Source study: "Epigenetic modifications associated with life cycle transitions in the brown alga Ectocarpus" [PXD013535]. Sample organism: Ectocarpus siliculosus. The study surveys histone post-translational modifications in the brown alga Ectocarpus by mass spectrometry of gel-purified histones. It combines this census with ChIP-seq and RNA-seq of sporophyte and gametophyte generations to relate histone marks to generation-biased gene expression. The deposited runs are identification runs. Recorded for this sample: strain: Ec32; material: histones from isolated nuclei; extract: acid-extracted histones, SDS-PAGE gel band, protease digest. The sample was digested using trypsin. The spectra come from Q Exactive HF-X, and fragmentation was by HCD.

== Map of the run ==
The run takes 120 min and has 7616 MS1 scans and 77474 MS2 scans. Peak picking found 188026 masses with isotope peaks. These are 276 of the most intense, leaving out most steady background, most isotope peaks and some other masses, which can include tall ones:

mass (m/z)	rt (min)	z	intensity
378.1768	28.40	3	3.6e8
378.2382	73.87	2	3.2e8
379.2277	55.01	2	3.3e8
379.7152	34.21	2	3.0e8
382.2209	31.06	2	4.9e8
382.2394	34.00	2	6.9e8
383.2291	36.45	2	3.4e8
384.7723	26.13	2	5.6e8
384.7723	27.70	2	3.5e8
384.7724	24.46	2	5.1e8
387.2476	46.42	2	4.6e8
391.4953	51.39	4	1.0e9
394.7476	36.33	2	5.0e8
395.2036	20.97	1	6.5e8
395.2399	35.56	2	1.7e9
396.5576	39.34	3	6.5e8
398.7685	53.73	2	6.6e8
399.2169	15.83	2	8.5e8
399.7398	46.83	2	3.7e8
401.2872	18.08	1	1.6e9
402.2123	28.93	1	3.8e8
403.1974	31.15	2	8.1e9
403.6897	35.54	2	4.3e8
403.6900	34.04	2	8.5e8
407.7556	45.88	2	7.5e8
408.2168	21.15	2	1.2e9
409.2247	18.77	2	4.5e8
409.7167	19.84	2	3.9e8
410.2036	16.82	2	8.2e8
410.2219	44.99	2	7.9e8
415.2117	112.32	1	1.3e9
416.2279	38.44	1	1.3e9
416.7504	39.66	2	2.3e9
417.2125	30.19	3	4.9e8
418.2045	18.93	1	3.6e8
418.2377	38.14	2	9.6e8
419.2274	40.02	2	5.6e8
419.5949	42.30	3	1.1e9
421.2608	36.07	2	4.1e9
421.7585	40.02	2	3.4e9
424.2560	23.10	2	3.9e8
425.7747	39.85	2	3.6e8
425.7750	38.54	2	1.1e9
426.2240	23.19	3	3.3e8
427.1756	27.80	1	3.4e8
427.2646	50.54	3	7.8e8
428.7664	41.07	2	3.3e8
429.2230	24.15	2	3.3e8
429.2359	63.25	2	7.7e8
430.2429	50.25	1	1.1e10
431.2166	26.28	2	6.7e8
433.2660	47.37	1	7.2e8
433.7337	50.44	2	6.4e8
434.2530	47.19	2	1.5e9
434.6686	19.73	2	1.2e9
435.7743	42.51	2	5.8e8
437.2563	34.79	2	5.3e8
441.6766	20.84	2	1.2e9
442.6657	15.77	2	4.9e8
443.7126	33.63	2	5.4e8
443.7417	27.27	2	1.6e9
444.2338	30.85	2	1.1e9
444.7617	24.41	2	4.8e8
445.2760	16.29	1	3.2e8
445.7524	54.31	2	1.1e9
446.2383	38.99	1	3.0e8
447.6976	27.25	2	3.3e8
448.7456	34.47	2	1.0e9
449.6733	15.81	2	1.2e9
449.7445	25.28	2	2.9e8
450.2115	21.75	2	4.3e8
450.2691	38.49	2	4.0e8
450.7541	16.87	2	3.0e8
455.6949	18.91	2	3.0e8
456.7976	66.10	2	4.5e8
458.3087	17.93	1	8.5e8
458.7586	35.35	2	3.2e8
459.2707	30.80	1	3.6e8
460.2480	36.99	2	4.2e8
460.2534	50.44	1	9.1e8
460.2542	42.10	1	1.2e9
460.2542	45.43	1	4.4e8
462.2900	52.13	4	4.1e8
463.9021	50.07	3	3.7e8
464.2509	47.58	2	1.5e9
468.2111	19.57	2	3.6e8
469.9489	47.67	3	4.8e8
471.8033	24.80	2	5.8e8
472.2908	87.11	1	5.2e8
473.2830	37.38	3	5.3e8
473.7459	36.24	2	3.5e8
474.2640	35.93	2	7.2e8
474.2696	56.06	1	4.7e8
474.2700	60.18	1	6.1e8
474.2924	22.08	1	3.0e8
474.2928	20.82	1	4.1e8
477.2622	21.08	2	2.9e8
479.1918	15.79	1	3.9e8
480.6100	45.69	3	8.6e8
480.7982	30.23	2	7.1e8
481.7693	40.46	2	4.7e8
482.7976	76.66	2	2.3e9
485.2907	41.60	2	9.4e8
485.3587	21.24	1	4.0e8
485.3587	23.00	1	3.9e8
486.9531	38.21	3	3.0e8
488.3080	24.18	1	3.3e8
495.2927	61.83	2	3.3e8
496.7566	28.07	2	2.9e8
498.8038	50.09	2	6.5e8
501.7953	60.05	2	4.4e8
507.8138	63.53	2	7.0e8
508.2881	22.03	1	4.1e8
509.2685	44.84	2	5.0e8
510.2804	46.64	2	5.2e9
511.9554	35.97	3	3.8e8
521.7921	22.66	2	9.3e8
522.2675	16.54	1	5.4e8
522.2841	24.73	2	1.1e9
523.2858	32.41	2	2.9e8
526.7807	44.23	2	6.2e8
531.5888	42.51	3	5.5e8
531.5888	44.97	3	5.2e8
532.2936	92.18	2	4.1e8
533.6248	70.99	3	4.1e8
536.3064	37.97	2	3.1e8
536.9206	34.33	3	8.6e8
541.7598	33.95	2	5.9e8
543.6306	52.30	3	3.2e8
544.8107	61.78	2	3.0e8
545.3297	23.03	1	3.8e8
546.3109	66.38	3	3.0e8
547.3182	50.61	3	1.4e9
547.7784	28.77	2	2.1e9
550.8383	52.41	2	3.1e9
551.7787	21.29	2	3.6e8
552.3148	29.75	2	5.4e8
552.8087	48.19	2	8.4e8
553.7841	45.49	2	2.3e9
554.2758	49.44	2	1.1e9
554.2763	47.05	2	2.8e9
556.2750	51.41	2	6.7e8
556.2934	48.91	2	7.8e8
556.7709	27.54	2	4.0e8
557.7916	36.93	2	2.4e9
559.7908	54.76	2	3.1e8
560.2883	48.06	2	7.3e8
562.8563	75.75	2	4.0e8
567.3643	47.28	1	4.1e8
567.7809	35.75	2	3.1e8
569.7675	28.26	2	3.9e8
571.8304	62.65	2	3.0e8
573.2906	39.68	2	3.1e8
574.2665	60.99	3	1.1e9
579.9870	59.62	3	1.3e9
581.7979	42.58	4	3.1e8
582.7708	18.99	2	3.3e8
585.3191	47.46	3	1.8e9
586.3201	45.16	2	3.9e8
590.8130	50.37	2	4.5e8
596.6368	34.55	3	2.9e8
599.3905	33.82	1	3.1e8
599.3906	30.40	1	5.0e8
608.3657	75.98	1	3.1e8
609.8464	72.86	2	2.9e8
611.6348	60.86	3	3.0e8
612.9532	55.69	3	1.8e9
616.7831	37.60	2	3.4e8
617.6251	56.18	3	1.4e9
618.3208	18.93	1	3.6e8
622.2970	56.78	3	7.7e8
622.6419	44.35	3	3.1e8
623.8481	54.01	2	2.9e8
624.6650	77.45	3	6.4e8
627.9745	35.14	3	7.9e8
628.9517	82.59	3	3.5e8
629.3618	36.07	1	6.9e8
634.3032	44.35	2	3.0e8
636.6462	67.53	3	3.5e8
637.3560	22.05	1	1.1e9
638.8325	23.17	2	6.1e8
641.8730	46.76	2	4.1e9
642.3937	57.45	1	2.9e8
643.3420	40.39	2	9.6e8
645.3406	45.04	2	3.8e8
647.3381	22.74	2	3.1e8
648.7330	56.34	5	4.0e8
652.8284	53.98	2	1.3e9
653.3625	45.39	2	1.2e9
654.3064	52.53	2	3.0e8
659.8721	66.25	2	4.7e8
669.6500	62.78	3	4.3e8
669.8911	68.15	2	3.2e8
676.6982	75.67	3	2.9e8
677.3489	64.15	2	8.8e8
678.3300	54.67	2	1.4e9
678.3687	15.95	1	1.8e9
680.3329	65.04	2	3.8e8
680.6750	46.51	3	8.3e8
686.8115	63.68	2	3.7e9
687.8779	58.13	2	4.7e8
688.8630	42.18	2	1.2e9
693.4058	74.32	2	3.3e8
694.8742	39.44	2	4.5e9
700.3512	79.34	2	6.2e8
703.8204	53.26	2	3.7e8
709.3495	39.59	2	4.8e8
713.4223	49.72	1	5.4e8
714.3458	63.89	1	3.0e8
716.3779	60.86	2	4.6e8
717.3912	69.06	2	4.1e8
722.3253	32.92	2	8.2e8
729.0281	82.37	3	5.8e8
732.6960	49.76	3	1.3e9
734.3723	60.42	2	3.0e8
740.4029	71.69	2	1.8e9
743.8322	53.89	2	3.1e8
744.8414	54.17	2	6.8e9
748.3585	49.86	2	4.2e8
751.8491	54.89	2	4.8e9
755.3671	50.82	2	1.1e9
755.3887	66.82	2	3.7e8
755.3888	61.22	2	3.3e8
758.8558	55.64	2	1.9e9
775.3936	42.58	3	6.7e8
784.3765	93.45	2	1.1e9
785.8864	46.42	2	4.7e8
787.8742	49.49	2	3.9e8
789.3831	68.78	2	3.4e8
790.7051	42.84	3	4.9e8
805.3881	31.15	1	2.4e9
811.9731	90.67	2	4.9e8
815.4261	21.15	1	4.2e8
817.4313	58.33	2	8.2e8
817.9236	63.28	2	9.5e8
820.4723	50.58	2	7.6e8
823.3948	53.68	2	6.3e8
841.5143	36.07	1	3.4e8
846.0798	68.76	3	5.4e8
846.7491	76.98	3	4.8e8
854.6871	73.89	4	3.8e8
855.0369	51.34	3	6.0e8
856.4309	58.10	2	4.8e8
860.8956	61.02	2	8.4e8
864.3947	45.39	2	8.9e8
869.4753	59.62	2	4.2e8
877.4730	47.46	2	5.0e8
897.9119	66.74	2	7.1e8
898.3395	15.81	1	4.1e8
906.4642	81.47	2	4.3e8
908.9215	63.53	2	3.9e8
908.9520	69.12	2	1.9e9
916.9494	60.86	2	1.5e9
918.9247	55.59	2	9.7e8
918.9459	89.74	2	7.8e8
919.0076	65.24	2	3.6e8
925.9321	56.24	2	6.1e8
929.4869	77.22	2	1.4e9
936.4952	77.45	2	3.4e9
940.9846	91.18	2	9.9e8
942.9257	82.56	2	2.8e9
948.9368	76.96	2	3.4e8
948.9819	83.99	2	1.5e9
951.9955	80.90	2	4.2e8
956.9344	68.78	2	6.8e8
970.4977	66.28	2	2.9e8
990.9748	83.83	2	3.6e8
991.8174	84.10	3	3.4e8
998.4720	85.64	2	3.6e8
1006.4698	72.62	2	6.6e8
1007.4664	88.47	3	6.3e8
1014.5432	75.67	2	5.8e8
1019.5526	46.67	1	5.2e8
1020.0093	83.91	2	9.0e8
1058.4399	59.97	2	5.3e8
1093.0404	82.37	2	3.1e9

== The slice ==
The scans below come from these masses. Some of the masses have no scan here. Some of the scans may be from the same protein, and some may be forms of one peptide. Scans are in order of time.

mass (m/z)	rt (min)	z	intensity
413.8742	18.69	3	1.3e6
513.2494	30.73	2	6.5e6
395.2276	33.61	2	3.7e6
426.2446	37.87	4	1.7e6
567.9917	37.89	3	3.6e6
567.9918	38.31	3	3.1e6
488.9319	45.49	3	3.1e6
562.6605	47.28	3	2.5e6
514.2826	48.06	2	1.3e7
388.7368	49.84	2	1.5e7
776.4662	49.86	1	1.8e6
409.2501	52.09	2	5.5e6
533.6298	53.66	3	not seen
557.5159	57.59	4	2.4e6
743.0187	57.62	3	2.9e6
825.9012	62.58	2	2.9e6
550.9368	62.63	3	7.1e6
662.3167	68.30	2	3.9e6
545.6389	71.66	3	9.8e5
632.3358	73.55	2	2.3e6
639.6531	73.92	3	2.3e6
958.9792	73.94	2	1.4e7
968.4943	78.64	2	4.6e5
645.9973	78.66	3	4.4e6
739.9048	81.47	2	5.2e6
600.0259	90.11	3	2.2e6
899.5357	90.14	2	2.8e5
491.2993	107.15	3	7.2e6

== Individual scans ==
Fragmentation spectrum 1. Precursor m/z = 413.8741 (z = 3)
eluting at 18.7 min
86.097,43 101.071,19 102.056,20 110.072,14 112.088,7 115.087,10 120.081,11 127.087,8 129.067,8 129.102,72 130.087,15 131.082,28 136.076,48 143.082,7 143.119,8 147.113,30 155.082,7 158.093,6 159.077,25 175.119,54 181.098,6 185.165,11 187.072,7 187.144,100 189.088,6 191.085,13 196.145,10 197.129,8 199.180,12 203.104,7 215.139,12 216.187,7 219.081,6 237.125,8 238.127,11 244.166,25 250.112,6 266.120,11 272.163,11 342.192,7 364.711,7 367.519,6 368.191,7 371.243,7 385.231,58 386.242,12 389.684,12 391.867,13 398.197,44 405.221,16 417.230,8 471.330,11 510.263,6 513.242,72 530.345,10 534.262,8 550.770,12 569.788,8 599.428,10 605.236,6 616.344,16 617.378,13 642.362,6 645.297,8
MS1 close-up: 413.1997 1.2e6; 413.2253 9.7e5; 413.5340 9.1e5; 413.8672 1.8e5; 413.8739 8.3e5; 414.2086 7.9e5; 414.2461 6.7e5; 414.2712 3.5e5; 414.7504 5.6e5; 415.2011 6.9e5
Interpreted peaks: 86.097 -> imm(L/I); 102.056 -> imm(E); 110.072 -> imm(H); 112.088 -> imm(R-NH3); 158.093 -> y1-NH3; 175.119 -> y1; 187.144 -> a2; 197.129 -> b2-H2O; 215.139 -> b2; 389.684 -> y6-NH3^2+; 398.197 -> y6^2+; 513.242 -> y8^2+; 569.788 -> y9^2+
Candidate peptides:
#1 TLTEPHDRDR (confidence 65%)

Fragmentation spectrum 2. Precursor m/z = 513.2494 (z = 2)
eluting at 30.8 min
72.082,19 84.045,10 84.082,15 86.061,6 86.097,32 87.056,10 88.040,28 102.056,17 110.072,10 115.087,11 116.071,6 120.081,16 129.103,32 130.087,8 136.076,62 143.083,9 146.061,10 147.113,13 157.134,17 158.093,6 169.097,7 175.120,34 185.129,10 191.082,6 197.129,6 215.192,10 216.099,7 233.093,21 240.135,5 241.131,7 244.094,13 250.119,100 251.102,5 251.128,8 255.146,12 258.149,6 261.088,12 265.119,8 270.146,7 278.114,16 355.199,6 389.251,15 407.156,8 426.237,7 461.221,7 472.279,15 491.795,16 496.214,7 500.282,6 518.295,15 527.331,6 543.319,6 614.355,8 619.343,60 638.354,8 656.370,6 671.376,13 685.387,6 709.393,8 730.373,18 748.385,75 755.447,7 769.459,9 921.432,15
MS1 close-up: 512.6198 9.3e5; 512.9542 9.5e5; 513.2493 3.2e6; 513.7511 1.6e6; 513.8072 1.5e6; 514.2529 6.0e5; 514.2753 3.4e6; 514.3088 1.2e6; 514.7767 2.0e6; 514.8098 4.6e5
Interpreted peaks: 84.045 -> imm(E-H2O); 86.097 -> imm(L/I); 87.056 -> a1; 102.056 -> imm(E); 136.076 -> imm(Y); 158.093 -> y1-NH3; 175.120 -> y1; 250.119 -> a2; 261.088 -> b2-NH3; 278.114 -> b2; 389.251 -> y3; 407.156 -> b3; 500.282 -> y4-H2O; 518.295 -> y4; 619.343 -> y5; 730.373 -> y6-H2O; 748.385 -> y6
Candidate peptides:
#1 NYETETLR (confidence 99%)

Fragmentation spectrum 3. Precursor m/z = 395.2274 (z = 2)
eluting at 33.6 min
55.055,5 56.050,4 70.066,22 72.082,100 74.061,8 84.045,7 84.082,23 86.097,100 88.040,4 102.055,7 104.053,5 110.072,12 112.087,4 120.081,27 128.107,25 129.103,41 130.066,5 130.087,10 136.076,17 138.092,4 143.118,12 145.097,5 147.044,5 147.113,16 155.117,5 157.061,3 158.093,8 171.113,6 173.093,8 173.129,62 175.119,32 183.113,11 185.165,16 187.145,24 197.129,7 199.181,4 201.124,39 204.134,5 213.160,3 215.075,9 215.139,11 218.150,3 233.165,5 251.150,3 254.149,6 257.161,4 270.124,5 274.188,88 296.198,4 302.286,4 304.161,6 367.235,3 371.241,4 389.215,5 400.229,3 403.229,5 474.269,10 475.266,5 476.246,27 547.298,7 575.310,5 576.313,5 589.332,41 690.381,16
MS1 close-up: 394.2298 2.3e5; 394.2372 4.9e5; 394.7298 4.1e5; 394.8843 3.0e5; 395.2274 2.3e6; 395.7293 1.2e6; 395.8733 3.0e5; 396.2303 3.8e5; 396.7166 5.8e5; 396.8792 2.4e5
Interpreted peaks: 72.082 -> imm(V); 74.061 -> imm(T); 86.097 -> imm(L/I); 88.040 -> imm(D); 112.087 -> imm(R-NH3); 158.093 -> y1-NH3; 173.129 -> a2; 175.119 -> y1; 183.113 -> b2-H2O; 187.145 -> internal TL-CO; 197.129 -> internal TL-H2O; 201.124 -> b2; 215.139 -> internal TL; 257.161 -> y2-NH3; 274.188 -> y2; 296.198 -> b3-H2O; 389.215 -> y3; 476.246 -> y4; 589.332 -> y5; 690.381 -> y6
Candidate peptides:
#1 VTLSDVR (confidence 98%)

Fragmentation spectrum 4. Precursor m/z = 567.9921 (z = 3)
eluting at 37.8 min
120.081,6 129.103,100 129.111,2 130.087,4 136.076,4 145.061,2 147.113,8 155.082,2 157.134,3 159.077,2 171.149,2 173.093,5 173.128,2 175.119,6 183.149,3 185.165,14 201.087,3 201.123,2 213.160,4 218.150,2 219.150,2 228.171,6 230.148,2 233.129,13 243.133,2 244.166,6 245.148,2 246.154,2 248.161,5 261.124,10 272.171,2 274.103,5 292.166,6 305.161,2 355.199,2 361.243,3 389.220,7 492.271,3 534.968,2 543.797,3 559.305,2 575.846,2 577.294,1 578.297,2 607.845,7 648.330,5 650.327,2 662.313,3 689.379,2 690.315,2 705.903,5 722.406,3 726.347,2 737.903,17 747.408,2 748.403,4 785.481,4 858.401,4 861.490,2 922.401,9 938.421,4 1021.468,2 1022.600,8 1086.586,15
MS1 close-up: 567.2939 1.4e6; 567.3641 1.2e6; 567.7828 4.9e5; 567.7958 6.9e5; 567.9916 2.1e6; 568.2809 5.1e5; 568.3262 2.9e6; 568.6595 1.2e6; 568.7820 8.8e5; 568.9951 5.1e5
Interpreted peaks: 129.103 -> y1-H2O; 130.087 -> y1-NH3; 136.076 -> imm(Y); 147.113 -> y1; 228.171 -> b2; 230.148 -> y2-H2O; 248.161 -> y2; 361.243 -> y3; 389.220 -> internal KPY; 492.271 -> y13^3+; 534.968 -> y14^3+; 543.797 -> y10^2+; 575.846 -> y11-CH4SO^2+; 607.845 -> y11^2+; 689.379 -> y12^2+; 705.903 -> y13-CH4SO^2+; 737.903 -> y13^2+; 785.481 -> y7; 1086.586 -> y10
Candidate peptides:
#1 VKPYKPGM[Oxidation]PDIVLTK (confidence 99%)

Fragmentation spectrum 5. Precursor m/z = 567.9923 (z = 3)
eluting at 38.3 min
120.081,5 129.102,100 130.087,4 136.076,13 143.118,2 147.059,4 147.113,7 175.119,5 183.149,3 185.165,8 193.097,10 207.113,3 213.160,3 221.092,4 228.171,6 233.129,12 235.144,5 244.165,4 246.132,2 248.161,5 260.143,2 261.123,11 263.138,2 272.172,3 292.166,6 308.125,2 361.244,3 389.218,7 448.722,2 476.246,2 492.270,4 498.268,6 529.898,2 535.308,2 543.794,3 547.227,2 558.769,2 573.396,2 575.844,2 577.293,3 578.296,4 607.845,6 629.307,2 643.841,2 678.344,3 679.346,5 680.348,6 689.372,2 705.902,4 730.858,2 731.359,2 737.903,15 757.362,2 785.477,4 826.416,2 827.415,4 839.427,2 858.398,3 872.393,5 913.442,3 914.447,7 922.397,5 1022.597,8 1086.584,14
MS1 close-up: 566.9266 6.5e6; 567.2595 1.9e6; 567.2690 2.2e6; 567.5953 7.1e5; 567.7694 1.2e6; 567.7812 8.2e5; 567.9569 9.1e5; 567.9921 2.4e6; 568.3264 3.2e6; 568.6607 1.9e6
Same precursor as scan 4 and at about the same time. Shared peaks include that scan's y3, y7, y10, y10^2+, y11^2+, y12^2+, y13^2+ and y13^3+.
Interpreted peaks: 129.102 -> y1-H2O; 130.087 -> y1-NH3; 136.076 -> imm(Y); 147.113 -> y1; 228.171 -> b2; 248.161 -> y2; 361.244 -> y3; 389.218 -> internal KPY; 492.270 -> y13^3+; 543.794 -> y10^2+; 573.396 -> y5; 575.844 -> y11-CH4SO^2+; 607.845 -> y11^2+; 689.372 -> y12^2+; 705.902 -> y13-CH4SO^2+; 737.903 -> y13^2+; 785.477 -> y7; 1086.584 -> y10
Candidate peptides:
#1 VKPYKPGM[Oxidation]PDIVLTK (confidence 99%)
Probably mixed in: GYSFTTTAER, charge 2, m/z 566.77; its peaks: 175.119 -> y1; 221.092 -> b2; 308.125 -> b3; 476.246 -> y4; 577.293 -> y5; 678.344 -> y6

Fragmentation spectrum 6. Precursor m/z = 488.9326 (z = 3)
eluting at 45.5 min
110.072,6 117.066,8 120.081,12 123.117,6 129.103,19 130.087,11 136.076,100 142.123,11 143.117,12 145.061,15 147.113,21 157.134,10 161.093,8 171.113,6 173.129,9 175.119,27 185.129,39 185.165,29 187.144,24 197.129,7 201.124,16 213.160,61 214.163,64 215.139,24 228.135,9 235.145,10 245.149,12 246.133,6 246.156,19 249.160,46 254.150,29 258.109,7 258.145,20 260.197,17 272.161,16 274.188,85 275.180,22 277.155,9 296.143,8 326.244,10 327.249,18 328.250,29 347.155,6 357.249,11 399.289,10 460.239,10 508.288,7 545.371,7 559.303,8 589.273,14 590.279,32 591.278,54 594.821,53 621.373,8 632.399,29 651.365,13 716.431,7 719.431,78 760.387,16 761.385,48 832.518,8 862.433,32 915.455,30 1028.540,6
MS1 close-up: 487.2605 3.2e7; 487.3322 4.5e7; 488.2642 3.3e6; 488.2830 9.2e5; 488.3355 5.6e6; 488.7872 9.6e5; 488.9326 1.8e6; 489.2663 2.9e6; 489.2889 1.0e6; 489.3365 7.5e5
Interpreted peaks: 136.076 -> imm(Y); 175.119 -> y1; 249.160 -> a2; 274.188 -> y2; 277.155 -> b2; 559.303 -> y10^2+; 594.821 -> y11^2+; 651.365 -> y12^2+
Candidate peptides:
#1 YLAGDRVTLSDVR (confidence 65%)
Probably mixed in: SGLSSTALLK, charge 2, m/z 488.79; its peaks: 145.061 -> b2; 147.113 -> y1; 258.145 -> b3; 260.197 -> y2; 545.371 -> y5; 632.399 -> y6; 719.431 -> y7; 832.518 -> y8

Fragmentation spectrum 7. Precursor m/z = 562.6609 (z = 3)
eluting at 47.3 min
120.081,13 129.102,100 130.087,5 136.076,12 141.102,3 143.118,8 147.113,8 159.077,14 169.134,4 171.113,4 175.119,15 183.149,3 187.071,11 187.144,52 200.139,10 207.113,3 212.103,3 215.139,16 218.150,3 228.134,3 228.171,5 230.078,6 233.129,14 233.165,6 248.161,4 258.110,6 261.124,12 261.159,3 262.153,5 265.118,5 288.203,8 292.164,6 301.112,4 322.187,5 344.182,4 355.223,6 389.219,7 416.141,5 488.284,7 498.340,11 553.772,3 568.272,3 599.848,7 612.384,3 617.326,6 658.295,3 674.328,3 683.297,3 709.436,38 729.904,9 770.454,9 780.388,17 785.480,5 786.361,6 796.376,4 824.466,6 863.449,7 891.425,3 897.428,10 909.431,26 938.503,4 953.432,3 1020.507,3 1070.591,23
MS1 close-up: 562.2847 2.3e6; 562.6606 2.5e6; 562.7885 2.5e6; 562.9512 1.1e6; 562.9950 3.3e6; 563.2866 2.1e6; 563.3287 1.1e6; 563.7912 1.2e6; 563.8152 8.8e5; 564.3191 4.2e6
Compared with scan 4, the neutral mass is about 15.99 Da lighter. The peaks in common include that scan's b2, y1, y2 and y7. Moved by the same mass, divided by the ion's charge: scan 4's y10 to 1070.591, y11^2+ to 599.848, y13^2+ to 729.904.
Interpreted peaks: 129.102 -> y1-H2O; 130.087 -> y1-NH3; 136.076 -> imm(Y); 147.113 -> y1; 228.171 -> b2; 248.161 -> y2; 488.284 -> b4; 599.848 -> y11^2+; 729.904 -> y13^2+; 770.454 -> b7; 785.480 -> y7; 1070.591 -> y10
Candidate peptides:
#1 VKPYKPGMPDIVLTK (confidence 99%)

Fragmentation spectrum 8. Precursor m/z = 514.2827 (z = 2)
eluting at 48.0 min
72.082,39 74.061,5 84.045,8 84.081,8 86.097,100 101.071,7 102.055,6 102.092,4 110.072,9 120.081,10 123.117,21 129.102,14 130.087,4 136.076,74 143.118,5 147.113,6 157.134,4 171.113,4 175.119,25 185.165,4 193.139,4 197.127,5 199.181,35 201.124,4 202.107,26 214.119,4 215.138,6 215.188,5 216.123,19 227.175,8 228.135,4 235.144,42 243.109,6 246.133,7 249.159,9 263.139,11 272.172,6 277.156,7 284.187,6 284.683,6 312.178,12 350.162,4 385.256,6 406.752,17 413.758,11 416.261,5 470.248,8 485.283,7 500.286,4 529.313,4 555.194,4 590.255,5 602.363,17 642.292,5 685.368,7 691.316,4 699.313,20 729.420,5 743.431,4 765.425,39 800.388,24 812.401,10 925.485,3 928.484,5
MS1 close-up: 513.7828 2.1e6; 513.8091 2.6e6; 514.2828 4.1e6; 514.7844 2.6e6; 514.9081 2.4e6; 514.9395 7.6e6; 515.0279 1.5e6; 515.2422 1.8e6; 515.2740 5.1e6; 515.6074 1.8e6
Interpreted peaks: 72.082 -> imm(V); 84.045 -> imm(Q-NH3); 86.097 -> imm(L/I); 101.071 -> imm(Q); 136.076 -> imm(Y); 175.119 -> y1; 228.135 -> internal VQ; 235.144 -> a2; 263.139 -> b2; 416.261 -> y3; 602.363 -> y5; 765.425 -> y6; 928.484 -> y7
Candidate peptides:
#1 VYYSVQLR (confidence 98%)
Probably mixed in: VNQLYIIGGDGTHR, charge 3, m/z 514.94; its peaks: 214.119 -> b2; 312.178 -> y2; 470.248 -> y4; 642.292 -> y6; 699.313 -> y7; 812.401 -> y8; 925.485 -> y9

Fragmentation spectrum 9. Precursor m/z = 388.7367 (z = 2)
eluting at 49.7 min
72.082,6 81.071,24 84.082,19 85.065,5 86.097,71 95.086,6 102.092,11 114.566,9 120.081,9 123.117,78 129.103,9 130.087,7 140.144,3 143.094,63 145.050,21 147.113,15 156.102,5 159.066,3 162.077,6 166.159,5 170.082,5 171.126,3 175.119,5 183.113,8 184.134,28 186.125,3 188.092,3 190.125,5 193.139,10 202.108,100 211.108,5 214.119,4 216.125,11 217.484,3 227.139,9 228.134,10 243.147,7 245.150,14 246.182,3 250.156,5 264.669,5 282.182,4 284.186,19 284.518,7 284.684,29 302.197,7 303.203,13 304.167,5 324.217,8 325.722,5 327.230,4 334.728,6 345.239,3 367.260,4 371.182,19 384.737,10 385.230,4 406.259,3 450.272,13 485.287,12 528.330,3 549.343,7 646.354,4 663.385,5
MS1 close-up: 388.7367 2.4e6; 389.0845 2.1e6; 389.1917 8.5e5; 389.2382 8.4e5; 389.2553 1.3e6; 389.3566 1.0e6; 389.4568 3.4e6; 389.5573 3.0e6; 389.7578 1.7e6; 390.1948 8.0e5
Interpreted peaks: 72.082 -> imm(V); 84.082 -> imm(K-NH3); 86.097 -> imm(L/I); 120.081 -> imm(F); 129.103 -> y1-H2O; 130.087 -> y1-NH3; 147.113 -> y1; 211.108 -> b2-NH3; 228.134 -> b2; 246.182 -> y2; 303.203 -> y3; 304.167 -> internal VFG; 450.272 -> y4; 549.343 -> y5; 646.354 -> y6-NH3; 663.385 -> y6
Candidate peptides:
#1 LNVFGVK (confidence 99%)

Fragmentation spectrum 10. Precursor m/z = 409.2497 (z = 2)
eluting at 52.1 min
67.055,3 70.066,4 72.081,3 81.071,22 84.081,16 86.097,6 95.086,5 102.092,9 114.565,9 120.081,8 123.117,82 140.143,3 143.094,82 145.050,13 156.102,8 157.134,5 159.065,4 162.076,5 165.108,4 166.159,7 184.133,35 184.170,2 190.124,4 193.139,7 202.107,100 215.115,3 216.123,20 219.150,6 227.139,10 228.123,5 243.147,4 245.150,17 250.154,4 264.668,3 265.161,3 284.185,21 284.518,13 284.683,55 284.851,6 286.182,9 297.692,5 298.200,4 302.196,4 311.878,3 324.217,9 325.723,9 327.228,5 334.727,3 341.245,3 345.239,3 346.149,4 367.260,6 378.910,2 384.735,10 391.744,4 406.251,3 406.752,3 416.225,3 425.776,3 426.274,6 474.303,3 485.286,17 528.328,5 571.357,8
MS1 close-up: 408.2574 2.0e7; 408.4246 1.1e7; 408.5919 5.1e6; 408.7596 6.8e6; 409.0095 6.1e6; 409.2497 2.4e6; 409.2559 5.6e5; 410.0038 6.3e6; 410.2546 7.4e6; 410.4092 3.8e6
Interpreted peaks: none made
Candidate peptides: unknown

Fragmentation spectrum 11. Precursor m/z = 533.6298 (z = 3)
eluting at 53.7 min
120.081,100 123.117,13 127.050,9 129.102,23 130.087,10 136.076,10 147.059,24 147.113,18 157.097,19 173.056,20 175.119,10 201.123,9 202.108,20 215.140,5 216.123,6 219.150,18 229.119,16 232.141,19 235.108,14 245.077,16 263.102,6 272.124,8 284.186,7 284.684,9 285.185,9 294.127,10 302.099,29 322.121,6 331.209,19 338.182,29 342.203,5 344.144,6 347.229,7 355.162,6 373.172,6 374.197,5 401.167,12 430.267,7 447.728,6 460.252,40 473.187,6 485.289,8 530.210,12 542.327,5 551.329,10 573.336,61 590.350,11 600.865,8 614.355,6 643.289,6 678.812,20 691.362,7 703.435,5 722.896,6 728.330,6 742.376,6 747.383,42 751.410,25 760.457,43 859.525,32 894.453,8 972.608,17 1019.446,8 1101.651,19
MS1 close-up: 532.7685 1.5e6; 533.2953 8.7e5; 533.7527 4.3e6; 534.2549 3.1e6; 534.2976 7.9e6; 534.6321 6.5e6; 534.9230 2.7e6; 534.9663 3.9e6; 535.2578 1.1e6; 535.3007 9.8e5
Interpreted peaks: none made
Candidate peptides: unassigned

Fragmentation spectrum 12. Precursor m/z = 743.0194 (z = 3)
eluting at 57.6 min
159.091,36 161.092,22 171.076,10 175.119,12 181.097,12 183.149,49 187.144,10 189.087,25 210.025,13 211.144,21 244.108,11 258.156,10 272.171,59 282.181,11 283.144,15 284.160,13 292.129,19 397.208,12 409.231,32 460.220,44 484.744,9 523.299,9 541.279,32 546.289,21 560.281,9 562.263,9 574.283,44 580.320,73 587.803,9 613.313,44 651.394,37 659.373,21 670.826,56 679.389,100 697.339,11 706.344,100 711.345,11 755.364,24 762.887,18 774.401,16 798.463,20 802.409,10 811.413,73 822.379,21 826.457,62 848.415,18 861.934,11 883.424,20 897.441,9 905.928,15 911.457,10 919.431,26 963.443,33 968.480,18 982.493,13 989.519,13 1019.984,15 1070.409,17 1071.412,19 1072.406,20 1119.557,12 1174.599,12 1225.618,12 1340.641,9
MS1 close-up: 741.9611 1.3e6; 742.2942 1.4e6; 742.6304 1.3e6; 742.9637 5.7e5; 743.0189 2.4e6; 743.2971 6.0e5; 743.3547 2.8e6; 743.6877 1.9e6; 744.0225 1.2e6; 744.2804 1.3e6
Interpreted peaks: 159.091 -> imm(W); 161.092 -> a2; 171.076 -> b2-H2O; 189.087 -> b2; 284.160 -> b3-H2O; 560.281 -> y10^2+; 574.283 -> y5; 711.345 -> y6; 755.364 -> y13^2+; 848.415 -> y15^2+; 883.424 -> y8; 905.928 -> y16^2+; 919.431 -> b17^2+; 963.443 -> y17^2+; 982.493 -> y9; 1019.984 -> y18^2+; 1119.557 -> y10
Candidate peptides:
#1 STLDDSVGFWHVATHPSQDK (confidence 99%)

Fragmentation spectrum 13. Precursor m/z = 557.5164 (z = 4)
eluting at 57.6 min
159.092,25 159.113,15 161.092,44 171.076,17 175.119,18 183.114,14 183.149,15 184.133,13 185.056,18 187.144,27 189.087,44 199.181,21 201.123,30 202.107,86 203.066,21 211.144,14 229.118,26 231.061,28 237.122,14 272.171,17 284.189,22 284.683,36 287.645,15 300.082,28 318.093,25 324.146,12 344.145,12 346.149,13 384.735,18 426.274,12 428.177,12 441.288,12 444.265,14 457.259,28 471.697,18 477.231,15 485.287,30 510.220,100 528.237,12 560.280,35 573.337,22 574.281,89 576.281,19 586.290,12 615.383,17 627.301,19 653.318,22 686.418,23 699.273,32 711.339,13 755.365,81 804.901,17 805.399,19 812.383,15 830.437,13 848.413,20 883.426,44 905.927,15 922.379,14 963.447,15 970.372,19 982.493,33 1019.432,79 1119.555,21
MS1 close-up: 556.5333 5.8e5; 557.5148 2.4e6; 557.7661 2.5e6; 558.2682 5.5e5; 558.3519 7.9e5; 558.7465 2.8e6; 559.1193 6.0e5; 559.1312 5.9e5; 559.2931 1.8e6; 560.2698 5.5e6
Same neutral mass as scan 12, at another charge and at about the same time. Shared peaks include that scan's y8, y9, y10, y10^2+, y13^2+, y15^2+, y16^2+ and y17^2+.
Interpreted peaks: 159.092 -> imm(W); 161.092 -> a2; 171.076 -> b2-H2O; 189.087 -> b2; 287.645 -> y5^2+; 300.082 -> internal DDS-H2O; 318.093 -> internal DDS; 344.145 -> internal LDD; 428.177 -> internal PSQD; 477.231 -> y4; 528.237 -> internal GFWH; 560.280 -> y10^2+; 574.281 -> y5; 653.318 -> y11^2+; 711.339 -> y6; 755.365 -> y13^2+; 804.901 -> y14^2+; 805.399 -> y14^2+ isotope; 812.383 -> y7; 848.413 -> y15^2+; 883.426 -> y8; 905.927 -> y16^2+; 963.447 -> y17^2+; 982.493 -> y9; 1119.555 -> y10
Candidate peptides:
#1 STLDDSVGFWHVATHPSQDK (confidence 99%)

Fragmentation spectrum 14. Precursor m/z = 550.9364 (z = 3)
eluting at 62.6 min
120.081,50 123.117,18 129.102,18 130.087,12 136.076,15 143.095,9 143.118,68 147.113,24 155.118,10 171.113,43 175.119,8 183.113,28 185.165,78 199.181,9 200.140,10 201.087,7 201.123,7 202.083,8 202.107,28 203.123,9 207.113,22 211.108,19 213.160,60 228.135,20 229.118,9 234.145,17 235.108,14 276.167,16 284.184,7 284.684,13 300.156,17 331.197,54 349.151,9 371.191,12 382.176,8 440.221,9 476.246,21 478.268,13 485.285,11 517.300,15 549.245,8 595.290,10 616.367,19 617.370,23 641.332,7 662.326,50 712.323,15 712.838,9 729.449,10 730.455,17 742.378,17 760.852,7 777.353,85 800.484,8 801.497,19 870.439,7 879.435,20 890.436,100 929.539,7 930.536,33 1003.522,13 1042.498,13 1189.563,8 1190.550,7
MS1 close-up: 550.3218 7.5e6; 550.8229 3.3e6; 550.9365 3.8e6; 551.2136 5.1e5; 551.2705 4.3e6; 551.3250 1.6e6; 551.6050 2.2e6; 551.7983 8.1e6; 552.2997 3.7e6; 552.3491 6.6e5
Interpreted peaks: 120.081 -> imm(F); 129.102 -> y1-H2O; 130.087 -> y1-NH3; 136.076 -> imm(Y); 147.113 -> y1; 200.140 -> a2; 211.108 -> b2-NH3; 228.135 -> b2; 234.145 -> y2; 331.197 -> y3; 349.151 -> internal NSF; 382.176 -> internal SFF; 440.221 -> y7^2+; 478.268 -> y4; 549.245 -> internal FYHT; 595.290 -> y9^2+; 641.332 -> y5; 742.378 -> y6; 760.852 -> y12-NH3^2+; 879.435 -> y7; 1042.498 -> y8; 1189.563 -> y9
Candidate peptides:
#1 LNSFFYHTYFPSK (confidence 99%)
Probably mixed in: VLIDWAETR, charge 2, m/z 551.80; its peaks: 175.119 -> y1; 213.160 -> b2; 276.167 -> y2; 476.246 -> y4; 662.326 -> y5; 777.353 -> y6; 890.436 -> y7; 1003.522 -> y8

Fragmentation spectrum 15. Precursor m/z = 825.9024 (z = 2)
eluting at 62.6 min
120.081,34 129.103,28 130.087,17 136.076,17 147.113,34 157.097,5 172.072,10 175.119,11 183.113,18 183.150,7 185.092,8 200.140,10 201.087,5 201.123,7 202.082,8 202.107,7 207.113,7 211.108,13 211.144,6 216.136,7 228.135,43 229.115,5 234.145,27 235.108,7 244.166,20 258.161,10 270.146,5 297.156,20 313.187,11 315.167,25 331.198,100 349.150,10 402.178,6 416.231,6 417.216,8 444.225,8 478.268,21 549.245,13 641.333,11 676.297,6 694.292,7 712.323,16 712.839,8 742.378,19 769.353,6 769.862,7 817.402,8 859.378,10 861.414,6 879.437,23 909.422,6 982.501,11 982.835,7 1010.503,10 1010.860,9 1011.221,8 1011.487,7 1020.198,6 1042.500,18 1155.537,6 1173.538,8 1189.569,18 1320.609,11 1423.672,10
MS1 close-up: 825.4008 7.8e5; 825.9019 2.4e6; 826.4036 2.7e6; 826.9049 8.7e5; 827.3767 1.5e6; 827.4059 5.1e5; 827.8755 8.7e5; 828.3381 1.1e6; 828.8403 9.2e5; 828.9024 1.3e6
The same neutral mass as scan 14, at another charge and at about the same time. The peaks in common include that scan's y2, y3, y4, y5, y6, y7, y8 and y9.
Interpreted peaks: 120.081 -> imm(F); 129.103 -> y1-H2O; 130.087 -> y1-NH3; 136.076 -> imm(Y); 147.113 -> y1; 157.097 -> internal PS-CO; 185.092 -> internal PS; 200.140 -> a2; 202.082 -> internal NS; 207.113 -> internal SF-CO; 211.108 -> b2-NH3; 216.136 -> y2-H2O; 228.135 -> b2; 234.145 -> y2; 235.108 -> internal SF; 297.156 -> b3-H2O; 313.187 -> y3-H2O; 315.167 -> b3; 331.198 -> y3; 349.150 -> internal NSF; 402.178 -> internal YHT; 444.225 -> b4-H2O; 478.268 -> y4; 549.245 -> internal FYHT; 641.333 -> y5; 742.378 -> y6; 769.353 -> y12^2+; 879.437 -> y7; 909.422 -> b7; 1042.500 -> y8; 1155.537 -> b9-H2O; 1173.538 -> b9; 1189.569 -> y9; 1320.609 -> b10; 1423.672 -> y11
Candidate peptides:
#1 LNSFFYHTYFPSK (confidence 99%)

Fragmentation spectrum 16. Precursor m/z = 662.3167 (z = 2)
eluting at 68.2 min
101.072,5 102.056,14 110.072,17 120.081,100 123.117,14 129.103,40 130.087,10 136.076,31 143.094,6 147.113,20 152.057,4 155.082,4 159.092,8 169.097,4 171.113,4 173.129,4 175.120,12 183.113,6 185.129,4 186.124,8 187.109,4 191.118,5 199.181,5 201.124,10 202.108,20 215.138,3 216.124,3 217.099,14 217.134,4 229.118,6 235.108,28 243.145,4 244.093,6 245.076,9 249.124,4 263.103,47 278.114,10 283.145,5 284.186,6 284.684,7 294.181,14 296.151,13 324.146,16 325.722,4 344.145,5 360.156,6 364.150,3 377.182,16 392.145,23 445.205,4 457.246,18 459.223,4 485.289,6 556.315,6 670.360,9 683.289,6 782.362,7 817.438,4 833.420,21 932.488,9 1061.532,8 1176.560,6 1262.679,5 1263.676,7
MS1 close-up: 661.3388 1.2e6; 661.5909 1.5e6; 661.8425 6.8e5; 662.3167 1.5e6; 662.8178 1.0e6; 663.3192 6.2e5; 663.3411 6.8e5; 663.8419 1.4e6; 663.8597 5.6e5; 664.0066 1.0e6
Interpreted peaks: 102.056 -> imm(E); 120.081 -> imm(F); 129.103 -> y1-H2O; 130.087 -> y1-NH3; 136.076 -> imm(Y); 147.113 -> y1; 201.124 -> internal EV-CO; 229.118 -> internal EV; 235.108 -> a2; 245.076 -> internal DE; 263.103 -> b2; 278.114 -> internal YN; 294.181 -> y2; 344.145 -> internal DEV; 364.150 -> a3; 377.182 -> internal VYN; 392.145 -> b3; 457.246 -> y3; 556.315 -> y4; 670.360 -> y5; 833.420 -> y6; 932.488 -> y7; 1061.532 -> y8; 1176.560 -> y9
Candidate peptides:
#1 FDEVYNVYFK (confidence 99%)

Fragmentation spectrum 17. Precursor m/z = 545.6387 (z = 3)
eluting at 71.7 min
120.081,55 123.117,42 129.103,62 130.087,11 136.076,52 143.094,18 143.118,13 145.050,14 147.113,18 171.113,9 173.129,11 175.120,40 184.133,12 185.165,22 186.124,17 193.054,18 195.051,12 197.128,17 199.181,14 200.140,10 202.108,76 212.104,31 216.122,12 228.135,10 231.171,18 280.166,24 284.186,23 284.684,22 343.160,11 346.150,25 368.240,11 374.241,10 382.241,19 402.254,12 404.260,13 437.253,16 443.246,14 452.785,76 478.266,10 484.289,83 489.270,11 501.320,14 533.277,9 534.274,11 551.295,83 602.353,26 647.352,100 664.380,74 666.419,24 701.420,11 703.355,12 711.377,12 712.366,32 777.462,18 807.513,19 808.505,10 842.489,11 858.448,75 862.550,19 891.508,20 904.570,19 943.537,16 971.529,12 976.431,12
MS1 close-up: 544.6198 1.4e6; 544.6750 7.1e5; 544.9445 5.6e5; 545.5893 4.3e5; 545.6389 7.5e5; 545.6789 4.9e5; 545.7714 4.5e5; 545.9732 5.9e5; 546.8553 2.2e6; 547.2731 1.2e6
Interpreted peaks: 136.076 -> imm(Y); 175.120 -> y1; 437.253 -> y3; 484.289 -> b4; 551.295 -> y4; 647.352 -> b5; 664.380 -> y5; 777.462 -> y6; 858.448 -> b7; 891.508 -> y7; 943.537 -> a8; 971.529 -> b8
Candidate peptides:
#1 RLVDYPNILNYVR (confidence 99%)

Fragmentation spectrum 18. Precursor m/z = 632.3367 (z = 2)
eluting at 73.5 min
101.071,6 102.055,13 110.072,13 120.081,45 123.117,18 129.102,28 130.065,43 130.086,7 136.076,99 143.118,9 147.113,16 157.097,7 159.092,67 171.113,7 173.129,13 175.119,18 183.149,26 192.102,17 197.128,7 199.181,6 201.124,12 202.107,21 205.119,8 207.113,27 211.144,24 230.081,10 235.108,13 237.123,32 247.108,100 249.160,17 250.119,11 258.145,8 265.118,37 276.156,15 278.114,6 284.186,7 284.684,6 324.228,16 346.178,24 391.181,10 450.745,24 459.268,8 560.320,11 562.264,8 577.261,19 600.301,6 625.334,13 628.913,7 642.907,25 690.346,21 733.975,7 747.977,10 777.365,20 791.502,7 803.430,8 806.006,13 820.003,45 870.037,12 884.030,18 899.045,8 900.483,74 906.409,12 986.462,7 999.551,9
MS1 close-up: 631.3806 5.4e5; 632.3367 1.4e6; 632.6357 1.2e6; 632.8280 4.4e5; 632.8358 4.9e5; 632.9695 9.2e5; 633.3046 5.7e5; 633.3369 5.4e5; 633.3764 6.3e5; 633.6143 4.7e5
Interpreted peaks: 102.055 -> imm(E); 129.102 -> y1-H2O; 130.086 -> y1-NH3; 136.076 -> imm(Y); 147.113 -> y1; 159.092 -> imm(W); 173.129 -> internal TV-CO; 183.149 -> internal PI-CO; 197.128 -> internal VP; 201.124 -> internal TV; 211.144 -> internal PI; 237.123 -> a2; 247.108 -> b2-H2O; 258.145 -> y2-H2O; 265.118 -> b2; 276.156 -> y2; 324.228 -> internal PIL; 346.178 -> b3-H2O; 391.181 -> y3; 450.745 -> y7^2+; 577.261 -> y4; 625.334 -> internal PILWD; 690.346 -> y5; 803.430 -> y6; 900.483 -> y7; 999.551 -> y8
Candidate peptides:
#1 YTVPILWDEK (confidence 99%)
Probably mixed in: NYGNLIDSLEGC[Carbamidomethyl]TANVR, charge 3, m/z 632.64; its peaks: 175.119 -> y1; 278.114 -> b2; 459.268 -> y4; 562.264 -> b5; 777.365 -> y7; 906.409 -> y8

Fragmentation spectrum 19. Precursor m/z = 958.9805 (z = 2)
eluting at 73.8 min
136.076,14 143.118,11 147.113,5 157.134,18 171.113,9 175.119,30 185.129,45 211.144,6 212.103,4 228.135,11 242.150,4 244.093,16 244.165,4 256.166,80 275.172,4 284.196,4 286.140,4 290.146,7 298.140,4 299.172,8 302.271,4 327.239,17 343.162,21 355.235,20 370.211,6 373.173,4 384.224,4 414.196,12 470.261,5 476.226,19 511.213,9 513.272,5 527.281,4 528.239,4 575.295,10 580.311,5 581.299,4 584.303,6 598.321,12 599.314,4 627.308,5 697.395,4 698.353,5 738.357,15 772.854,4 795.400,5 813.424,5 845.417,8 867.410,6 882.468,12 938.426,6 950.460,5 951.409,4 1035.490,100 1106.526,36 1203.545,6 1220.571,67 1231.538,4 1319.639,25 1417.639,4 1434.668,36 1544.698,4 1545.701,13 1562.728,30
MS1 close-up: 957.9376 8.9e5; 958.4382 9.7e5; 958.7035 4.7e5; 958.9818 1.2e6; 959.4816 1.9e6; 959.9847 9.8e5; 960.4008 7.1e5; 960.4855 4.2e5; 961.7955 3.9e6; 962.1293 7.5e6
Interpreted peaks: 136.076 -> imm(Y); 143.118 -> internal AV-CO; 157.134 -> a2; 171.113 -> internal AV; 175.119 -> y1; 185.129 -> b2; 228.135 -> internal VQ; 244.093 -> internal QD; 256.166 -> b3; 284.196 -> internal LAV; 290.146 -> y2; 298.140 -> internal PAE; 299.172 -> internal AVQ; 327.239 -> a4; 343.162 -> internal VQD; 355.235 -> b4; 414.196 -> internal AVQD; 476.226 -> y3; 575.295 -> y4; 580.311 -> b6-H2O; 581.299 -> b6-NH3; 598.321 -> b6; 697.395 -> b7; 738.357 -> y5; 772.854 -> y13-H2O^2+; 882.468 -> b9; 950.460 -> p-NH3^2+; 1035.490 -> y8; 1106.526 -> y9; 1203.545 -> y10-NH3; 1220.571 -> y10; 1319.639 -> y11; 1417.639 -> y12-NH3; 1434.668 -> y12; 1545.701 -> y13-NH3; 1562.728 -> y13
Candidate peptides:
#1 ALAVQDVNAPAEYVWDR (confidence 99%)

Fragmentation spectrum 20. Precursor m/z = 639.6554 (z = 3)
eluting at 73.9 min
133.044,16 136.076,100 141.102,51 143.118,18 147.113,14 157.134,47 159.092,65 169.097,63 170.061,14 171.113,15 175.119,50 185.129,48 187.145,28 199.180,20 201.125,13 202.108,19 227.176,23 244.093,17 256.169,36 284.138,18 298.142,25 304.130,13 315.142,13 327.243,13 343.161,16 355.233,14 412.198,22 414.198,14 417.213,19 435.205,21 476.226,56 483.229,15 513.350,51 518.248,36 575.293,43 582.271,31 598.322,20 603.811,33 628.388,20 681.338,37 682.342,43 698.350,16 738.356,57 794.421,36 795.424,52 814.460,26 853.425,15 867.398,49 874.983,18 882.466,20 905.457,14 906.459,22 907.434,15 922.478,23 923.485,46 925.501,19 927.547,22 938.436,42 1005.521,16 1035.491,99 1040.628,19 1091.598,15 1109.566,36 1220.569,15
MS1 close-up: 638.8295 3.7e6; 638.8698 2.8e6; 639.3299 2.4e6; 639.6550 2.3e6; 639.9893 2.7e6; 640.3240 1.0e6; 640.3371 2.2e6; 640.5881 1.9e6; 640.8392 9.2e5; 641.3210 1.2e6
Same neutral mass as scan 19, at another charge and at about the same time. The peaks in common include that scan's b6, b9, y1, y3, y4, y5, y8 and y10.
Interpreted peaks: 136.076 -> imm(Y); 143.118 -> internal AV-CO; 157.134 -> a2; 159.092 -> imm(W); 171.113 -> internal AV; 175.119 -> y1; 185.129 -> b2; 244.093 -> internal QD; 256.169 -> b3; 298.142 -> internal PAE; 343.161 -> internal VQD; 355.233 -> b4; 414.198 -> internal AVQD; 476.226 -> y3; 518.248 -> y8^2+; 575.293 -> y4; 598.322 -> b6; 738.356 -> y5; 867.398 -> y6; 882.466 -> b9; 938.436 -> y7; 1035.491 -> y8; 1220.569 -> y10
Candidate peptides:
#1 ALAVQDVNAPAEYVWDR (confidence 99%)
Probably mixed in: APWQIVFGC[Carbamidomethyl]AK, charge 2, m/z 638.83; its peaks: 147.113 -> y1; 169.097 -> b2; 435.205 -> y4; 582.271 -> y5; 681.338 -> y6; 794.421 -> y7; 922.478 -> y8

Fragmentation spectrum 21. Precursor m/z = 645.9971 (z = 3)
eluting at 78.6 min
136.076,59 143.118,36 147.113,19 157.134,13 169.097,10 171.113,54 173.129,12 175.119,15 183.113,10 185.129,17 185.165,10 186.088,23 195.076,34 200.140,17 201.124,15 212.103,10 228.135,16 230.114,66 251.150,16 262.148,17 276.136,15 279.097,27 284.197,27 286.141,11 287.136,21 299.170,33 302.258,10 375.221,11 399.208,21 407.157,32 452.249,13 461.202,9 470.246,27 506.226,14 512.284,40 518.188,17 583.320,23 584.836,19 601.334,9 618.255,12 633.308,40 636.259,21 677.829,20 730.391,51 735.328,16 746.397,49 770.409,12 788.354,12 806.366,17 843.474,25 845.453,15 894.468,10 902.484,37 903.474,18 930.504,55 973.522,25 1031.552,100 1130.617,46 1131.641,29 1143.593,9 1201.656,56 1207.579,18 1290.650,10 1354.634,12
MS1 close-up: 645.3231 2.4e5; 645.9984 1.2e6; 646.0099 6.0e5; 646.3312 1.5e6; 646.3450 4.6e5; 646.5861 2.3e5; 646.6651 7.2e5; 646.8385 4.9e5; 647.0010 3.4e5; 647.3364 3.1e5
Interpreted peaks: 136.076 -> imm(Y); 147.113 -> y1; 173.129 -> internal VT-CO; 183.113 -> internal VT-H2O; 186.088 -> internal QG; 201.124 -> internal VT; 212.103 -> b2-H2O; 230.114 -> b2; 251.150 -> internal HL; 279.097 -> internal YD; 286.141 -> internal DVA; 287.136 -> b3; 375.221 -> y3; 407.157 -> internal GAYD; 512.284 -> y4; 583.320 -> y5; 601.334 -> y11^2+; 618.255 -> b6-H2O; 636.259 -> b6; 730.391 -> y6; 735.328 -> b7; 788.354 -> b8-H2O; 806.366 -> b8; 843.474 -> y7; 930.504 -> y8; 1031.552 -> y9; 1130.617 -> y10; 1201.656 -> y11
Candidate peptides:
#1 TQGAYDVAVTSLFAHLDK (confidence 99%)
Probably mixed in: VALANIFSM[Oxidation]AGVLYAHSR, charge 3, m/z 646.01; its peaks: 171.113 -> b2; 175.119 -> y1; 262.148 -> y2; 284.197 -> b3; 399.208 -> y3; 470.246 -> y4; 633.308 -> y5; 746.397 -> y6; 902.484 -> y8; 973.522 -> y9

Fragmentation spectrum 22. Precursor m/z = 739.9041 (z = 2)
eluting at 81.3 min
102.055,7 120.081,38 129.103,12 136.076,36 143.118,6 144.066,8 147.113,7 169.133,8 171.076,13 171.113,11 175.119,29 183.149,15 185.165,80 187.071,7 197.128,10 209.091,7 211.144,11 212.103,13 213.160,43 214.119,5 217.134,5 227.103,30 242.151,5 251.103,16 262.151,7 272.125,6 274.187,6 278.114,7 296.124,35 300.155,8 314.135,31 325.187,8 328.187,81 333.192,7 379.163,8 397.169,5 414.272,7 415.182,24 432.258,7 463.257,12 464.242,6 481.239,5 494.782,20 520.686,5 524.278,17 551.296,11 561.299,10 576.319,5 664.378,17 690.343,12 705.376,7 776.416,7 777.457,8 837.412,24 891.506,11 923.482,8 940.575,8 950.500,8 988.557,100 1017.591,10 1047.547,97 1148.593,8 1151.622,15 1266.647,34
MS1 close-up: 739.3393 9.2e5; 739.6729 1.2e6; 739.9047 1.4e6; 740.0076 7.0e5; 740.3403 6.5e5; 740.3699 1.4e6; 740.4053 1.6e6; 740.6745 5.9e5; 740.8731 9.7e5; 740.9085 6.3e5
Against scan 17, this peptide measures about 156.10 Da lighter. Shared peaks include scan 17's y1, y4, y5, y6 and y7. Moved by the same mass: scan 17's b4 to 328.187 (b3 here).
Interpreted peaks: 136.076 -> imm(Y); 175.119 -> y1; 185.165 -> a2; 212.103 -> internal PN; 213.160 -> b2; 274.187 -> y2; 278.114 -> internal NY; 325.187 -> internal PNI; 328.187 -> b3; 494.782 -> y8^2+; 551.296 -> y4; 576.319 -> y9^2+; 664.378 -> y5; 777.457 -> y6; 891.506 -> y7; 988.557 -> y8; 1151.622 -> y9; 1266.647 -> y10
Candidate peptides:
#1 LVDYPNILNYVR (confidence 99%)

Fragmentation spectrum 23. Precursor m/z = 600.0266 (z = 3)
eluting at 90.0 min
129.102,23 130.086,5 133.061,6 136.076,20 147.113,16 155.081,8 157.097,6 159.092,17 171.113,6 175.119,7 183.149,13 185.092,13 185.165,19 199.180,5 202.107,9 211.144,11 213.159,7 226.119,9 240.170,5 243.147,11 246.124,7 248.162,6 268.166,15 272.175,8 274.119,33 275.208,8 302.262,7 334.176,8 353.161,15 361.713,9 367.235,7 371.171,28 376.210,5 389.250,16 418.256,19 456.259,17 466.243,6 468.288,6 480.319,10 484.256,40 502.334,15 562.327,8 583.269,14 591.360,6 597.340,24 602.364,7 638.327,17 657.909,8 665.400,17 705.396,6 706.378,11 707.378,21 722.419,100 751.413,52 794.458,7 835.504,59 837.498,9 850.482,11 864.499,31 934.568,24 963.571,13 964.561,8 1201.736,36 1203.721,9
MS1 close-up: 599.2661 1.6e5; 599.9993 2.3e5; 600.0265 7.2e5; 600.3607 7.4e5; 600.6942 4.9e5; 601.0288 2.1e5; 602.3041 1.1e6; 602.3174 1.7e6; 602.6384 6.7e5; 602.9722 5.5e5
Interpreted peaks: 129.102 -> y1-H2O; 130.086 -> y1-NH3; 136.076 -> imm(Y); 147.113 -> y1; 155.081 -> internal PG; 157.097 -> internal PS-CO; 159.092 -> imm(W); 171.113 -> internal GI; 183.149 -> a2; 185.092 -> internal PS; 185.165 -> internal IV-CO; 211.144 -> b2; 213.159 -> internal IV; 243.147 -> internal NK; 246.124 -> internal SW-CO; 268.166 -> internal IPG; 274.119 -> internal SW; 275.208 -> y2; 334.176 -> internal IGY; 353.161 -> internal PSW-H2O; 361.713 -> y6^2+; 367.235 -> internal PGIV; 371.171 -> internal PSW; 389.250 -> y3; 418.256 -> y7^2+; 456.259 -> a4; 466.243 -> b4-H2O; 480.319 -> internal PGIVI; 484.256 -> b4; 502.334 -> y4; 562.327 -> y15^3+; 597.340 -> b5; 638.327 -> internal PSWIPG; 657.909 -> y12^2+; 665.400 -> y5; 705.396 -> y6-NH3; 722.419 -> y6; 751.413 -> b7; 835.504 -> y7; 864.499 -> b8; 934.568 -> y8; 963.571 -> b9; 1201.736 -> y11
Candidate peptides:
#1 IPSWIPGIVIGYLNKK (confidence 98%)

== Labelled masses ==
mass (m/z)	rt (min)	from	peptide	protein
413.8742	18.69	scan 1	TLTEPHDRDR (uncertain)	GST, if the peptide is right
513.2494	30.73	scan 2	NYETETLR	Coenzyme Q-binding protein COQ10 START domain-containing protein (D8LT21)
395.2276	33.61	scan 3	VTLSDVR	GST
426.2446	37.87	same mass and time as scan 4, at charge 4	VKPYKPGM[Oxidation]PDIVLTK	Coenzyme Q-binding protein COQ10 START domain-containing protein (D8LT21)
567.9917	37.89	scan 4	VKPYKPGM[Oxidation]PDIVLTK	Coenzyme Q-binding protein COQ10 START domain-containing protein (D8LT21)
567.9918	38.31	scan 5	VKPYKPGM[Oxidation]PDIVLTK	Coenzyme Q-binding protein COQ10 START domain-containing protein (D8LT21)
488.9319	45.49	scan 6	YLAGDRVTLSDVR (uncertain)	GST, if the peptide is right
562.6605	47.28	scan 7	VKPYKPGMPDIVLTK	Coenzyme Q-binding protein COQ10 START domain-containing protein (D8LT21)
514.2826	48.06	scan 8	VYYSVQLR	Coenzyme Q-binding protein COQ10 START domain-containing protein (D8LT21)
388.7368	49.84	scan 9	LNVFGVK	Coenzyme Q-binding protein COQ10 START domain-containing protein (D8LT21)
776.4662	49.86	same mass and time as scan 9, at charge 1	LNVFGVK	Coenzyme Q-binding protein COQ10 START domain-containing protein (D8LT21)
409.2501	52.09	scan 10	unknown	-
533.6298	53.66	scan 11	unknown	-
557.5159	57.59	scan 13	STLDDSVGFWHVATHPSQDK	Coenzyme Q-binding protein COQ10 START domain-containing protein (D8LT21)
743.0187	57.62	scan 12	STLDDSVGFWHVATHPSQDK	Coenzyme Q-binding protein COQ10 START domain-containing protein (D8LT21)
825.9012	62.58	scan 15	LNSFFYHTYFPSK	Coenzyme Q-binding protein COQ10 START domain-containing protein (D8LT21)
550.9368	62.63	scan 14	LNSFFYHTYFPSK	Coenzyme Q-binding protein COQ10 START domain-containing protein (D8LT21)
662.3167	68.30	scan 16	FDEVYNVYFK	GST
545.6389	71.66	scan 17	RLVDYPNILNYVR	GST
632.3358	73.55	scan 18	YTVPILWDEK	GST
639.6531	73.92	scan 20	ALAVQDVNAPAEYVWDR	Coenzyme Q-binding protein COQ10 START domain-containing protein (D8LT21)
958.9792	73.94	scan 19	ALAVQDVNAPAEYVWDR	Coenzyme Q-binding protein COQ10 START domain-containing protein (D8LT21)
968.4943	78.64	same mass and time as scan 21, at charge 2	TQGAYDVAVTSLFAHLDK	GST
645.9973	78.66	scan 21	TQGAYDVAVTSLFAHLDK	GST
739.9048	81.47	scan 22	LVDYPNILNYVR	GST
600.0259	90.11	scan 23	IPSWIPGIVIGYLNKK	Coenzyme Q-binding protein COQ10 START domain-containing protein (D8LT21)
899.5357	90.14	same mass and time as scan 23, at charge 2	IPSWIPGIVIGYLNKK	Coenzyme Q-binding protein COQ10 START domain-containing protein (D8LT21)
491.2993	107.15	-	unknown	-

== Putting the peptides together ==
- Scans 2, 4, 5, 7, 8, 9, 12, 13, 14, 15, 19, 20 and 23: 8 peptides of Coenzyme Q-binding protein COQ10 START domain-containing protein (Esi_0078_0002, D8LT21). These scans cover residues 53-67, 97-113, 132-139, 151-170, 183-202 and 209-232 of its 332 residues.
- Scans 3, 16, 17, 18, 21 and 22: 6 peptides of Glutathione S-transferase (GST, D7FPZ8). These scans cover residues 146-155, 222-239, 255-261, 269-278 and 283-295 of its 351 residues. Scans 1 and 6 may belong here too.